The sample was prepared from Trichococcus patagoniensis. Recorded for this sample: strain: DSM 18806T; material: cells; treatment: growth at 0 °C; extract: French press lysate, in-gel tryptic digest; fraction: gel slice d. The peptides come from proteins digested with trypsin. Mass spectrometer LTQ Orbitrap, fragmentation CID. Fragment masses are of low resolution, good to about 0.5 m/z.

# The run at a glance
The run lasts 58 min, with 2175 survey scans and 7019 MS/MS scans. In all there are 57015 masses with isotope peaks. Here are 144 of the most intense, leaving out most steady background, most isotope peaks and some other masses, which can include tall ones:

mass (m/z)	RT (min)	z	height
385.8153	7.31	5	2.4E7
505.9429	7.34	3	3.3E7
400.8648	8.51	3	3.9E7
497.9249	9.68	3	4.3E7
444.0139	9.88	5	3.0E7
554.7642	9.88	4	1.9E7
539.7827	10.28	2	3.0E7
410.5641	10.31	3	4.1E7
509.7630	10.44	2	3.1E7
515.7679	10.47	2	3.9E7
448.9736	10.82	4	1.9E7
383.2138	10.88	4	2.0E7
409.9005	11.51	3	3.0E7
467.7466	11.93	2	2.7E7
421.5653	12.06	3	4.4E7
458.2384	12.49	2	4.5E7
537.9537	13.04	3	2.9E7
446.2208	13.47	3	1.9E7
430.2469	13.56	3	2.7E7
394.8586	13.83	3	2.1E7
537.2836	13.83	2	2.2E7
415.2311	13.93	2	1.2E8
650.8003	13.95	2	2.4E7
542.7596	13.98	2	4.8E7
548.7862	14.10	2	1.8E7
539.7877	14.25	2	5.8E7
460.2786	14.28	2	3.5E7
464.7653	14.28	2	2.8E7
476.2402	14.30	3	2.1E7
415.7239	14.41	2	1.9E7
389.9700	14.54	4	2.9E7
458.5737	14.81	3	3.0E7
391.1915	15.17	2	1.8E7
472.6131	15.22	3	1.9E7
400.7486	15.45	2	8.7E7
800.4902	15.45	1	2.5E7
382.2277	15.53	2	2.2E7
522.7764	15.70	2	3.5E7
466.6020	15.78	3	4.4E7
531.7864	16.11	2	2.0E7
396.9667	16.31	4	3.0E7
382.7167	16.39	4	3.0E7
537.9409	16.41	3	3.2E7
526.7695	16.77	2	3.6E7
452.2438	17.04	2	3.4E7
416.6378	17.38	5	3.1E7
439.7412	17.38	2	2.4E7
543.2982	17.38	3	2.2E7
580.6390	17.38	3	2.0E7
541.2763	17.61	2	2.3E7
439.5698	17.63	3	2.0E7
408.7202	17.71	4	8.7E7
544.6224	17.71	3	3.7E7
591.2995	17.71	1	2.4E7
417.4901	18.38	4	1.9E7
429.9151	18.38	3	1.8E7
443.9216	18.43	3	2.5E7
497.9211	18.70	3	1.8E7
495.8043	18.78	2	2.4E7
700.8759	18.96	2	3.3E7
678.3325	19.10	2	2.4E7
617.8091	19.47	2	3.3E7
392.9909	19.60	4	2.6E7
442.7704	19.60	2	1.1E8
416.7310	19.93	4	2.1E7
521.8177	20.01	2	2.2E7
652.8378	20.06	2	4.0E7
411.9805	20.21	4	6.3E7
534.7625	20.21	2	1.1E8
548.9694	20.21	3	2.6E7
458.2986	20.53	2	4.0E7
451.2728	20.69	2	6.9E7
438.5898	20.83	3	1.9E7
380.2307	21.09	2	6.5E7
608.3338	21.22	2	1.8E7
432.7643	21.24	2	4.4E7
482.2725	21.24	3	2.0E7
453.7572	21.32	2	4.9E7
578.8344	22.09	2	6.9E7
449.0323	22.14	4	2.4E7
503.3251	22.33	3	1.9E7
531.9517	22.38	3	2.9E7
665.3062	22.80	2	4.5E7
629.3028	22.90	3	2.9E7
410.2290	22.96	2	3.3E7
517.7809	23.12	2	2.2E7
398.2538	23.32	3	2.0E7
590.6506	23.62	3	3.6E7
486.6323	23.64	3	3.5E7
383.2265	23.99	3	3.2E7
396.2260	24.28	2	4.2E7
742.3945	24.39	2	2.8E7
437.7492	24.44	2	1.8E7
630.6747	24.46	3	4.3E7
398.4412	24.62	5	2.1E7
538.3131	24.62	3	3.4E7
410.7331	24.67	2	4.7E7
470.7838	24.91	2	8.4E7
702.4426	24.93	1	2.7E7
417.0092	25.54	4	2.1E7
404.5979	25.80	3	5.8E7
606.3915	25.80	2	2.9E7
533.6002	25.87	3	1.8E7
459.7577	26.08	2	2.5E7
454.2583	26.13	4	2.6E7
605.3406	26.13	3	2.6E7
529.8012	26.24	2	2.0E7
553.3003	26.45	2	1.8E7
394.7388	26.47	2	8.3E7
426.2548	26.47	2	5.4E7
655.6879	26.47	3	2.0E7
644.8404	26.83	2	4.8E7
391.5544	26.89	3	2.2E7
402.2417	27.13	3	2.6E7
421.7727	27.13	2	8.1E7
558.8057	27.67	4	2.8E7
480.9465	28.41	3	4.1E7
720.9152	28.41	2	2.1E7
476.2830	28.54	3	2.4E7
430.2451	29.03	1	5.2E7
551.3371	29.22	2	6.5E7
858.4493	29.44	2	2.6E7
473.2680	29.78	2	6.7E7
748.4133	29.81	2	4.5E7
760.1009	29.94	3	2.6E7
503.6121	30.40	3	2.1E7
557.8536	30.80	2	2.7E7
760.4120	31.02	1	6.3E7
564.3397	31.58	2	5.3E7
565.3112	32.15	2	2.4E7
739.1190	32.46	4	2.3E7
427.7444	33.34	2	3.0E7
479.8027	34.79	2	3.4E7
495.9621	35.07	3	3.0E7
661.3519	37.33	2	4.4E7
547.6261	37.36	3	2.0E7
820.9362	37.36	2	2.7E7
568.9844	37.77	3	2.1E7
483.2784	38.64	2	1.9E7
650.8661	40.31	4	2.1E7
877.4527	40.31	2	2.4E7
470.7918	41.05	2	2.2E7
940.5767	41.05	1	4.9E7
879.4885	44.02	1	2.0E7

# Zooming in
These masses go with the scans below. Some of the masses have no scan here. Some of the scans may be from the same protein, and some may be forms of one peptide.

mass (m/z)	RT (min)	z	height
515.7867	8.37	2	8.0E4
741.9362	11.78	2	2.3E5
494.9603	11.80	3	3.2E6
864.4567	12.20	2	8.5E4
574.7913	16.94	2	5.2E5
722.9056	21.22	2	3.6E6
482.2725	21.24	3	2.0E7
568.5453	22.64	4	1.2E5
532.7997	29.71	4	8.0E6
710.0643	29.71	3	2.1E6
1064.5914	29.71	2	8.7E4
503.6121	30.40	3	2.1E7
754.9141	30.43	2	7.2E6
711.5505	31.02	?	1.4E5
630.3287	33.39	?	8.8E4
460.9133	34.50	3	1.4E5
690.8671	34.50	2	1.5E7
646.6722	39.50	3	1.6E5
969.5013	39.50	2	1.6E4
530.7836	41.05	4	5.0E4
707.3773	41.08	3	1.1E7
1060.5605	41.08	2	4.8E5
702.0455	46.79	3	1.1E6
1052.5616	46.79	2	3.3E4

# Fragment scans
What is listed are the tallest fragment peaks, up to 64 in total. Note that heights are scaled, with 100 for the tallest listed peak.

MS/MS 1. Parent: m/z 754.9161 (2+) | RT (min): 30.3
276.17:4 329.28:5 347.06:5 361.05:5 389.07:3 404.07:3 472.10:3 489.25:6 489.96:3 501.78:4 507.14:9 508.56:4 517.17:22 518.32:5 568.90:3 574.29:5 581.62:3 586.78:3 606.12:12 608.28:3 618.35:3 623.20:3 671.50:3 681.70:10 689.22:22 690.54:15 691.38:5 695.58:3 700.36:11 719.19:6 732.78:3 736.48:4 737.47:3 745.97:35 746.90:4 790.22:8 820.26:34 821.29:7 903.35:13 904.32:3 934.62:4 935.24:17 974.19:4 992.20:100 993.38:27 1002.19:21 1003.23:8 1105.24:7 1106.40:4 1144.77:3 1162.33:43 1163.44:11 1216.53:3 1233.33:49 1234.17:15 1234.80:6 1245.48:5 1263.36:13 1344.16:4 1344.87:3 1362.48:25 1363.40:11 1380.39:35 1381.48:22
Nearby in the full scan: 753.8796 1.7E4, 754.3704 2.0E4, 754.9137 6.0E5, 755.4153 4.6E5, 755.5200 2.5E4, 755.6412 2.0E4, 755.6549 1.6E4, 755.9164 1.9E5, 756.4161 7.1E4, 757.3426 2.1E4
Assigned peaks: 992.20 -> y(9), 1233.33 -> y(12), 1162.33 -> y(11) or b(11), 1380.39 -> y(13), 745.97 -> parent-H2O++, 820.26 -> y(7), 993.38 -> y(9) isotope, 1362.48 -> b(13), 517.17 -> b(5), 1381.48 -> y(13) isotope, 689.22 -> b(7), 1002.19 -> b(10), 935.24 -> y(8), 690.54 -> y(13)++, 1234.17 -> y(12) isotope, 903.35 -> b(9), 1263.36 -> b(12), 606.12 -> y(5), 1363.40 -> b(13) isotope, 681.70 -> b(13)++ or y(13)-H2O++, 507.14 -> y(4), 1003.23 -> b(10) isotope, 790.22 -> b(8), 1105.24 -> y(10), 821.29 -> y(7) isotope, 719.19 -> y(6), 574.29 -> b(6), 1245.48 -> b(12)-H2O, 518.32 -> b(5) isotope, 1106.40 -> y(10) isotope, 974.19 -> y(9)-H2O, 489.96 -> y(4)-NH3, 1216.53 -> y(12)-NH3, 904.32 -> b(9) isotope, 404.07 -> b(4)
Best candidate: KFAGIGDTIVC[Carbamidomethyl]TVK
Est. probability: 0.99
Source protein: Large ribosomal subunit protein uL14 (rplN, A0A2T5IP84)

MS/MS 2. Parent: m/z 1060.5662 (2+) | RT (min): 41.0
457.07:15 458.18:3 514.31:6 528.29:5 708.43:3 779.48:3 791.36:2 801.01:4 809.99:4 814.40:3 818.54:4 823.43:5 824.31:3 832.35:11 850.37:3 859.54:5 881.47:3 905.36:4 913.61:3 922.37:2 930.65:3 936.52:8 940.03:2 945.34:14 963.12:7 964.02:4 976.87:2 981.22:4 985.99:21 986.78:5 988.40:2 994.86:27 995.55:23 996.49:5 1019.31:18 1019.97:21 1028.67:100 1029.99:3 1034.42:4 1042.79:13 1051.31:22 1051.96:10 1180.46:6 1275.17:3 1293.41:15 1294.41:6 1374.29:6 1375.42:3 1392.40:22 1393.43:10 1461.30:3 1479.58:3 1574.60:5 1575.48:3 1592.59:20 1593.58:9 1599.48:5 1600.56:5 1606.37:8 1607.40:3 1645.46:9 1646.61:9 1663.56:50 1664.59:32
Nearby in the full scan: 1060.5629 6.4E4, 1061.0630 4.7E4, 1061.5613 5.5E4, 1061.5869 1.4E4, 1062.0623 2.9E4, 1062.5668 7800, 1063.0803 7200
Assigned peaks: 1663.56 -> b(14), 1664.59 -> b(14) isotope, 994.86 -> b(17)++, 1051.31 -> parent-H2O++, 1392.40 -> b(11), 1592.59 -> b(13), 1293.41 -> b(10), 457.07 -> y(4), 945.34 -> b(16)++, 832.35 -> b(14)++, 1393.43 -> b(11) isotope, 1593.58 -> b(13) isotope, 1645.46 -> b(14)-H2O, 1606.37 -> y(14), 1180.46 -> b(9), 1294.41 -> b(10) isotope, 1574.60 -> b(13)-H2O, 905.36 -> b(7), 1607.40 -> y(14) isotope, 1479.58 -> b(12), 458.18 -> y(4) isotope, 922.37 -> y(9)-H2O
Best candidate: ELRDNNYM[Oxidation]KIVSLAPEVL
Est. probability: 0.99
Source protein: Large ribosomal subunit protein uL14 (rplN, A0A2T5IP84)

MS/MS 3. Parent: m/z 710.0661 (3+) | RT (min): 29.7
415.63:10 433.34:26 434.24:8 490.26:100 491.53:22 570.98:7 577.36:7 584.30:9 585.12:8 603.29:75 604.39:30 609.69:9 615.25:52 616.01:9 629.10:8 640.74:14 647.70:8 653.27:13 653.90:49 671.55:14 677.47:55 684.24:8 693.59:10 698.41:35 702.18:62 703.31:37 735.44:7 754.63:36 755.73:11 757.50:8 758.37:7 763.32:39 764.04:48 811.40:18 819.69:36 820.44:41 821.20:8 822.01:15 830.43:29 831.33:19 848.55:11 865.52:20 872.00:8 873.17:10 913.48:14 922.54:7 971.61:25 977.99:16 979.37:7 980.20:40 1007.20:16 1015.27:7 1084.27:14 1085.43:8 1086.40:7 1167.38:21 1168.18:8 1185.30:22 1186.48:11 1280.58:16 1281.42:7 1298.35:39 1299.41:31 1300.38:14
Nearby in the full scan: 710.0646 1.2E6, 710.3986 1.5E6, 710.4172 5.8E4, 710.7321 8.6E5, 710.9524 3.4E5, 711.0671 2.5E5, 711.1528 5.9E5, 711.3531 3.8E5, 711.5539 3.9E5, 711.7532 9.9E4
Assigned peaks: 490.26 -> y(5), 603.29 -> y(6), 702.18 -> y(7), 615.25 -> b(7), 820.44 -> b(16)++, 763.32 -> b(15)++, 703.31 -> y(7) isotope, 754.63 -> b(15)-H2O++, 604.39 -> y(6) isotope, 830.43 -> y(8), 433.34 -> y(4), 971.61 -> b(10), 831.33 -> y(8) isotope, 977.99 -> b(20)++, 848.55 -> b(17)++, 693.59 -> y(13)++, 584.30 -> b(12)-H2O++, 434.24 -> y(4) isotope, 629.10 -> y(12)++, 757.50 -> y(14)++, 577.36 -> y(17)+++, 979.37 -> y(19)++, 1015.27 -> y(20)++
Best candidate: VADNSGAKEVLTIKVLGGSNR
Est. probability: 0.99
Source protein: Large ribosomal subunit protein uL14 (rplN, A0A2T5IP84)

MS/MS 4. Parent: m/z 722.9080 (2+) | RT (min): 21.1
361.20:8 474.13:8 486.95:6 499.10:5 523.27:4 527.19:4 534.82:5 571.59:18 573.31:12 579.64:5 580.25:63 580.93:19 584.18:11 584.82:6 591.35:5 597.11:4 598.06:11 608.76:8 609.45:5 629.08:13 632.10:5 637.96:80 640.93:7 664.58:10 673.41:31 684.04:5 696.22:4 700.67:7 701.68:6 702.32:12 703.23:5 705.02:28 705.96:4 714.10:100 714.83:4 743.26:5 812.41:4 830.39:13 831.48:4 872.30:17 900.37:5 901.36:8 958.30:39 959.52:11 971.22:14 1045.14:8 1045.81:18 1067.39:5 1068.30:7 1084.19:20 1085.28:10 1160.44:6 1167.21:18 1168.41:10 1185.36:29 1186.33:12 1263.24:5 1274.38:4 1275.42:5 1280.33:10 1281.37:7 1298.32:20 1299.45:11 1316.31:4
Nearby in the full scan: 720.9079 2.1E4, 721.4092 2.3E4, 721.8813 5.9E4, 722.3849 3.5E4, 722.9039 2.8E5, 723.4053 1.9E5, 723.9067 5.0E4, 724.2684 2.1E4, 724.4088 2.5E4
Relative to scan 3, this peptide measures about 683.38 Da lighter. Recurring here: that scan's b(10). Shifted by that mass, divided by the ion's charge: that scan's y(19)++ to 637.96 (y(12)++ here), y(20)++ to 673.41 (y(13)++ here).
Assigned peaks: 714.10 -> parent-H2O++, 637.96 -> y(12)++, 580.25 -> y(11)++, 958.30 -> y(9), 673.41 -> y(13)++, 1185.36 -> b(12), 1298.32 -> b(13), 1084.19 -> b(11), 872.30 -> b(9), 971.22 -> b(10), 830.39 -> y(7), 1186.33 -> b(12) isotope, 702.32 -> y(6), 573.31 -> y(5), 1299.45 -> b(13) isotope, 598.06 -> b(7)-NH3, 1085.28 -> b(11) isotope, 474.13 -> y(4), 901.36 -> y(8), 361.20 -> y(3), 486.95 -> b(5), 743.26 -> b(8), 1067.39 -> b(11)-NH3, 703.23 -> y(6) isotope, 1274.38 -> y(12), 831.48 -> y(7) isotope, 523.27 -> y(10)++, 812.41 -> y(7)-H2O, 527.19 -> b(6)-NH3, 597.11 -> b(7)-H2O
Best candidate: VADNSGAKEVLTIK
Est. probability: 0.99
Source protein: Large ribosomal subunit protein uL14 (rplN, A0A2T5IP84)

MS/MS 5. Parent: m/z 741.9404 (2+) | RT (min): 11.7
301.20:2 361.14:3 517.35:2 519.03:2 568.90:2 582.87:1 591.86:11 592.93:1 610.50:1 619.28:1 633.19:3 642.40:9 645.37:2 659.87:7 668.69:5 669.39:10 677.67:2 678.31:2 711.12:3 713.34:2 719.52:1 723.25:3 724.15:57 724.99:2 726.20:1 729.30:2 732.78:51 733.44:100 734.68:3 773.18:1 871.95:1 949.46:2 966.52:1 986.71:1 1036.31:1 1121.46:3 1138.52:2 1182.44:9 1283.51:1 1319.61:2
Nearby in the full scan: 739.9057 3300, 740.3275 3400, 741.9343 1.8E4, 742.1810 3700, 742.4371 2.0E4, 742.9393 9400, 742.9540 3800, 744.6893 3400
Assigned peaks: 732.78 -> parent-H2O++, 591.86 -> y(12)++, 1182.44 -> y(12), 642.40 -> y(13)++, 1121.46 -> b(12)-NH3, 1319.61 -> b(14)-NH3, 1138.52 -> b(12), 677.67 -> y(14)++, 645.37 -> y(6), 966.52 -> b(10)
Best candidate: QATPGGVVKKGDVVK
Est. probability: 0.99
Source protein: Large ribosomal subunit protein uL14 (rplN, A0A2T5IP84)

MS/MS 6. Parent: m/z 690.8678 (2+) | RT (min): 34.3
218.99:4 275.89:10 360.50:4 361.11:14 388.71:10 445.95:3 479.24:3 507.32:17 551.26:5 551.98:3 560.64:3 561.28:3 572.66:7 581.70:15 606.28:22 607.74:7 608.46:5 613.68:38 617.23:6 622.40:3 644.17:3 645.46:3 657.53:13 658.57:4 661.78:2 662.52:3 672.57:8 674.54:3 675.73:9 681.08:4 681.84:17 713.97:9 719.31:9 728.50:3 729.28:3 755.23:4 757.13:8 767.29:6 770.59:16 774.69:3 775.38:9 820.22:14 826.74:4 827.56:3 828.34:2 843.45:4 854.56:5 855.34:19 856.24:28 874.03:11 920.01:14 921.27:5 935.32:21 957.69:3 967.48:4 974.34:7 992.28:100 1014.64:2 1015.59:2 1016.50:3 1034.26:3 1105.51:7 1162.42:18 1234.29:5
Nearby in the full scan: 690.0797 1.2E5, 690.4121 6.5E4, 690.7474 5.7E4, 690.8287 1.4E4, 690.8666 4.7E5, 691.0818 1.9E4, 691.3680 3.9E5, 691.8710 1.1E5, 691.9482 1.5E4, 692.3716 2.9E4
Relative to scan 1, this peptide measures about 128.10 Da lighter. The peaks in common include scan 1's y(4), y(5), y(6), y(7), y(8), y(9) and y(10). Shifted by that mass: that scan's b(4) to 275.89 (b(3) here), b(6) to 445.95 (b(5) here), b(7) to 561.28 (b(6) here), b(9) to 775.38 (b(8) here), b(13) to 1234.29 (b(12) here).
Assigned peaks: 992.28 -> y(9), 856.24 -> b(9)-H2O, 606.28 -> y(5), 935.32 -> y(8), 1162.42 -> y(11), 681.84 -> parent-H2O++, 507.32 -> y(4), 581.70 -> y(11)++, 361.11 -> a(4), 820.22 -> y(7), 275.89 -> b(3), 719.31 -> y(6), 775.38 -> b(8), 757.13 -> b(8)-H2O, 974.34 -> y(9)-H2O, 1105.51 -> y(10), 617.23 -> y(12)++, 1234.29 -> b(12), 218.99 -> b(2), 445.95 -> b(5), 561.28 -> b(6), 1034.26 -> b(10), 644.17 -> b(7)-H2O
Best candidate: FAGIGDTIVC[Carbamidomethyl]TVK
Est. probability: 0.99
Source protein: Large ribosomal subunit protein uL14 (rplN, A0A2T5IP84)

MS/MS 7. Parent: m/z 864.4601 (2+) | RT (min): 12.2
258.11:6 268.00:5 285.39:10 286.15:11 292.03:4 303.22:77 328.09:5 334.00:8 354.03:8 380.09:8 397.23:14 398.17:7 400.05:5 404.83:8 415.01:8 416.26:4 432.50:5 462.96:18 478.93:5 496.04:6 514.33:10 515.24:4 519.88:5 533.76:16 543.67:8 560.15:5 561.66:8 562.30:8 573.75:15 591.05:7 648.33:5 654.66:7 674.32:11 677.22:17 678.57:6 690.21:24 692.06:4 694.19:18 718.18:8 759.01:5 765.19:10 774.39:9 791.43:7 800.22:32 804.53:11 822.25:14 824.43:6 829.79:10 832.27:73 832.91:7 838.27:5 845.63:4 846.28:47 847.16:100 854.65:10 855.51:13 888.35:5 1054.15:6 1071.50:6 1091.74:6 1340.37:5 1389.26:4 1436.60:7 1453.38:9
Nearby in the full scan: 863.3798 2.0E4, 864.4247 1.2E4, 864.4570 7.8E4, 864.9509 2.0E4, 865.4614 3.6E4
Assigned peaks: 690.21 -> y(13)++, 822.25 -> b(8)-H2O, 855.51 -> parent-H2O++, 674.32 -> y(6), 258.11 -> y(2)-NH3, 292.03 -> b(2)
Best candidate: YQGAAM[Oxidation]TTVDKSALKK
Est. probability: 0.90
Source protein: Formate/nitrite transporter FocA (FNT family) (C8U37_101174, A0A2T5IR80)

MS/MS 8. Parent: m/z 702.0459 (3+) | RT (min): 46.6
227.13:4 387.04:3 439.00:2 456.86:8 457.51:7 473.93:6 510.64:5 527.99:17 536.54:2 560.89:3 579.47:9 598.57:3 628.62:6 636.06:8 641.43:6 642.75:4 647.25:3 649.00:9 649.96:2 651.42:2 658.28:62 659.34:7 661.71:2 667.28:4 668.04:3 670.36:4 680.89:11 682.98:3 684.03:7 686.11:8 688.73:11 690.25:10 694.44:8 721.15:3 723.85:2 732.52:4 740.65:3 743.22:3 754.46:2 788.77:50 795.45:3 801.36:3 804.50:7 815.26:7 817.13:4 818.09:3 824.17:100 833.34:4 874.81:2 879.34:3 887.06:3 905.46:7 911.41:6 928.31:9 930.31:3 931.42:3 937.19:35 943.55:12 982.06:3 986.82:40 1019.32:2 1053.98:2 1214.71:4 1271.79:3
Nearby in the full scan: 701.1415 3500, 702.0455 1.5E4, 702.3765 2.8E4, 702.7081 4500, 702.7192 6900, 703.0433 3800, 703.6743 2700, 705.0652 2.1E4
Against scan 2, this peptide measures about 16.00 Da lighter. Shared peaks include that scan's b(7). Moved by the same mass, divided by the ion's charge: that scan's b(14)++ to 824.17, b(16)++ to 937.19, b(17)++ to 986.82.
Assigned peaks: 824.17 -> b(14)++, 658.28 -> b(17)+++, 788.77 -> b(13)++, 986.82 -> b(17)++, 937.19 -> b(16)++, 527.99 -> y(5), 688.73 -> b(11)++, 928.31 -> b(16)-H2O++, 905.46 -> b(7), 641.43 -> y(6), 732.52 -> b(12)++
Best candidate: ELRDNNYMKIVSLAPEVL
Est. probability: 0.99
Source protein: Large ribosomal subunit protein uL14 (rplN, A0A2T5IP84)

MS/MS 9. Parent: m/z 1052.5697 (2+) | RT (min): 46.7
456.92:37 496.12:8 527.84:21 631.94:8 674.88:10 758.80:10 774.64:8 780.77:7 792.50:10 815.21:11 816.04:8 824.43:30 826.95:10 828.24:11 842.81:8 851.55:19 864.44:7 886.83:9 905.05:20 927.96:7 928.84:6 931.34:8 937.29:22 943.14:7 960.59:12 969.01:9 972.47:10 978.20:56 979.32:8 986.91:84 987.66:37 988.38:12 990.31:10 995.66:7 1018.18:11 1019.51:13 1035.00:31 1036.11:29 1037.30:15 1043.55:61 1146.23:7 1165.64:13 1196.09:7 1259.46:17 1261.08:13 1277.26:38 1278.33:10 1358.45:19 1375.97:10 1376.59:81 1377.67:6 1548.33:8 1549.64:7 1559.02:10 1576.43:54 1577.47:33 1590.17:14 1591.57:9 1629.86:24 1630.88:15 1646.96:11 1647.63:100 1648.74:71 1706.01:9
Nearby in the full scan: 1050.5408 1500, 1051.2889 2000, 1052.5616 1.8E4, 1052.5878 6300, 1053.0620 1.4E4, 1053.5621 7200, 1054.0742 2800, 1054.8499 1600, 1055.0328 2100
The same neutral mass as scan 8, at another charge and at about the same time. The peaks in common include scan 8's b(7), b(14)++, b(16)++, b(17)++ and y(5).
Assigned peaks: 1647.63 -> b(14), 986.91 -> b(17)++, 1376.59 -> b(11), 1648.74 -> b(14) isotope, 1043.55 -> parent-H2O++, 1576.43 -> b(13), 1277.26 -> b(10), 456.92 -> y(4), 987.66 -> y(17)++, 1577.47 -> b(13) isotope, 824.43 -> b(14)++, 937.29 -> b(16)++, 527.84 -> y(5), 905.05 -> b(7), 1358.45 -> b(11)-H2O, 1018.18 -> b(8)-H2O, 1278.33 -> b(10) isotope, 931.34 -> y(16)++, 496.12 -> b(4)-H2O, 1146.23 -> b(9)-H2O, 1377.67 -> b(11) isotope
Best candidate: ELRDNNYMKIVSLAPEVL
Est. probability: 0.99
Source protein: Large ribosomal subunit protein uL14 (rplN, A0A2T5IP84)

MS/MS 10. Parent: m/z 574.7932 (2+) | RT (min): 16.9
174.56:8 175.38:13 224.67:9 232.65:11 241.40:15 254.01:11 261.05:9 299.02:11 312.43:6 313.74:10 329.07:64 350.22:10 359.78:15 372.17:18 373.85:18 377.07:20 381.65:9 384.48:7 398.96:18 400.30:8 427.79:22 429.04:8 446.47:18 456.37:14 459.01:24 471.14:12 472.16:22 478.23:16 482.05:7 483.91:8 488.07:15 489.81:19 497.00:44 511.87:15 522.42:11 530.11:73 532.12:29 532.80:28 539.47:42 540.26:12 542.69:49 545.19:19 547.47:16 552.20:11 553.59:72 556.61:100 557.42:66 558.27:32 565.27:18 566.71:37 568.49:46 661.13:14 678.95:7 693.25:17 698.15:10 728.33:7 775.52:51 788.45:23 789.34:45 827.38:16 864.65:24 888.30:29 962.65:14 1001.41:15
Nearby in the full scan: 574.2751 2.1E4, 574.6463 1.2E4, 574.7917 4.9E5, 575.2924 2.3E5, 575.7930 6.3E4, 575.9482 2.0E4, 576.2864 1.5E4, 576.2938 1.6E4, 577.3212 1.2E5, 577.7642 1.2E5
Assigned peaks: 775.52 -> y(7), 566.71 -> parent-NH3++, 888.30 -> y(8), 532.12 -> y(5), 788.45 -> b(7), 1001.41 -> y(9), 488.07 -> b(4), 661.13 -> y(6), 471.14 -> b(4)-NH3, 261.05 -> b(2)
Best candidate: M[Oxidation]LINEGNVSR
Est. probability: 0.90
Source protein: Putative pre-16S rRNA nuclease (C8U37_101184, A0A2T5IR99)

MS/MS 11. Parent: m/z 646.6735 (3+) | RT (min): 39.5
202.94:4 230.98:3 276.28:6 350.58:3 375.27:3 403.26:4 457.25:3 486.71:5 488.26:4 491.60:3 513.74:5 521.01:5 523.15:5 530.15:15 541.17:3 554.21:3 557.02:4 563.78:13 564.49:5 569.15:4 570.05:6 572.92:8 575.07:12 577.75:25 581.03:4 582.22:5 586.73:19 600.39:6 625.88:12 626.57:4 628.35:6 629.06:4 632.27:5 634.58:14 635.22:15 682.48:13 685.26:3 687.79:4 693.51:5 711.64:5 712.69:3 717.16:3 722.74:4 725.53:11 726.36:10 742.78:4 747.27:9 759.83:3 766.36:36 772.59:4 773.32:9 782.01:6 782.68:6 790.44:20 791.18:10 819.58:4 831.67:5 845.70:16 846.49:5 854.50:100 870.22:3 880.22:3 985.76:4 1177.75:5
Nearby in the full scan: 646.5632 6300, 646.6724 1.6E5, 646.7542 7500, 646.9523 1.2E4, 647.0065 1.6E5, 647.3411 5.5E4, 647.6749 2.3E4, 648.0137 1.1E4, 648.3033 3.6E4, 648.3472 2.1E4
Assigned peaks: 854.50 -> y(14)++, 766.36 -> y(6), 577.75 -> b(10)-H2O++, 790.44 -> y(13)++, 586.73 -> b(10)++, 845.70 -> y(14)-H2O++, 530.15 -> b(9)++, 635.22 -> b(11)-H2O++, 682.48 -> y(11)++, 625.88 -> y(10)++, 575.07 -> b(5), 773.32 -> b(13)-H2O++, 747.27 -> y(12)++, 276.28 -> y(2), 486.71 -> b(8)++, 488.26 -> y(4), 375.27 -> y(3), 230.98 -> b(2)
Best candidate: TEQSEIRQSIDYLVTR
Est. probability: 0.99
Source protein: Uncharacterized protein (C8U37_10951, A0A2T5IKD3)

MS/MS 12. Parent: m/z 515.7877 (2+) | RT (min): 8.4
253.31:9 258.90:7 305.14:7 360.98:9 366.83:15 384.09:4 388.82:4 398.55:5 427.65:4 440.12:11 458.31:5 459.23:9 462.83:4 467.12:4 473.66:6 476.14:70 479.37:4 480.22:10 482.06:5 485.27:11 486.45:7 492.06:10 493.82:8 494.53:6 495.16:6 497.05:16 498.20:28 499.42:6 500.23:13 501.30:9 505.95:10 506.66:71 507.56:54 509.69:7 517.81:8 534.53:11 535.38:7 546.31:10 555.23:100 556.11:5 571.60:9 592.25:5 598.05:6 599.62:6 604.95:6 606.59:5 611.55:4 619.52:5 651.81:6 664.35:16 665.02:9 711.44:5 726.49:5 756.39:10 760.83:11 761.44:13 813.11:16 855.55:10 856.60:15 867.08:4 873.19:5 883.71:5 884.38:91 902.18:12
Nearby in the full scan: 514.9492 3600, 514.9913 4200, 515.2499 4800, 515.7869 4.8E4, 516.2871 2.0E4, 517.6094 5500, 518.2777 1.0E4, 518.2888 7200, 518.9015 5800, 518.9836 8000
Assigned peaks: 555.23 -> b(5), 884.38 -> b(9), 506.66 -> parent-H2O++, 476.14 -> y(5), 761.44 -> y(8), 440.12 -> b(4), 756.39 -> b(7), 459.23 -> y(9)++ or y(5)-NH3, 556.11 -> b(5) isotope
Best candidate: LRVADNSGAK
Est. probability: 0.99
Source protein: Large ribosomal subunit protein uL14 (rplN, A0A2T5IP84)

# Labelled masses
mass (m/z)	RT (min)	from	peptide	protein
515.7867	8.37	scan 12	LRVADNSGAK	rplN
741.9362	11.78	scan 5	QATPGGVVKKGDVVK	rplN
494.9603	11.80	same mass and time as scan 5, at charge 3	QATPGGVVKKGDVVK	rplN
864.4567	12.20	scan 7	YQGAAM[Oxidation]TTVDKSALKK	Formate/nitrite transporter FocA (FNT family) (A0A2T5IR80)
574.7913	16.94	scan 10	M[Oxidation]LINEGNVSR	Putative pre-16S rRNA nuclease (A0A2T5IR99)
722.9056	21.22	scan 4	VADNSGAKEVLTIK	rplN
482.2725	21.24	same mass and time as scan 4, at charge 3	VADNSGAKEVLTIK	rplN
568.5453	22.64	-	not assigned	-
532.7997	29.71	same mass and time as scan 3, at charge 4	VADNSGAKEVLTIKVLGGSNR	rplN
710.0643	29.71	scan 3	VADNSGAKEVLTIKVLGGSNR	rplN
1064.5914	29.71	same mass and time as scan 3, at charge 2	VADNSGAKEVLTIKVLGGSNR	rplN
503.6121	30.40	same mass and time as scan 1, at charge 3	KFAGIGDTIVC[Carbamidomethyl]TVK	rplN
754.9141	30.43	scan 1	KFAGIGDTIVC[Carbamidomethyl]TVK	rplN
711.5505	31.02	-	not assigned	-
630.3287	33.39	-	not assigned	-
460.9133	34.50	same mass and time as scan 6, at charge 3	FAGIGDTIVC[Carbamidomethyl]TVK	rplN
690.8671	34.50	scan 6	FAGIGDTIVC[Carbamidomethyl]TVK	rplN
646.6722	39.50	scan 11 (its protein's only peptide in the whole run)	TEQSEIRQSIDYLVTR	Uncharacterized protein (A0A2T5IKD3) (rests on one peptide)
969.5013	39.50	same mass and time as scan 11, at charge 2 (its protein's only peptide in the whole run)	TEQSEIRQSIDYLVTR	Uncharacterized protein (A0A2T5IKD3) (rests on one peptide)
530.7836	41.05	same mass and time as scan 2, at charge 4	ELRDNNYM[Oxidation]KIVSLAPEVL	rplN
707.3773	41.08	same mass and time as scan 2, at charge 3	ELRDNNYM[Oxidation]KIVSLAPEVL	rplN
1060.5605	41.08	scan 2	ELRDNNYM[Oxidation]KIVSLAPEVL	rplN
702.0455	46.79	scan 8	ELRDNNYMKIVSLAPEVL	rplN
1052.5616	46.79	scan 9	ELRDNNYMKIVSLAPEVL	rplN

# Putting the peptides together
- Scans 1, 2, 3, 4, 5, 6, 8, 9 and 12: 7 peptides of Large ribosomal subunit protein uL14 (rplN, A0A2T5IP84). These scans cover residues 8-59 and 105-122 of its 122 residues.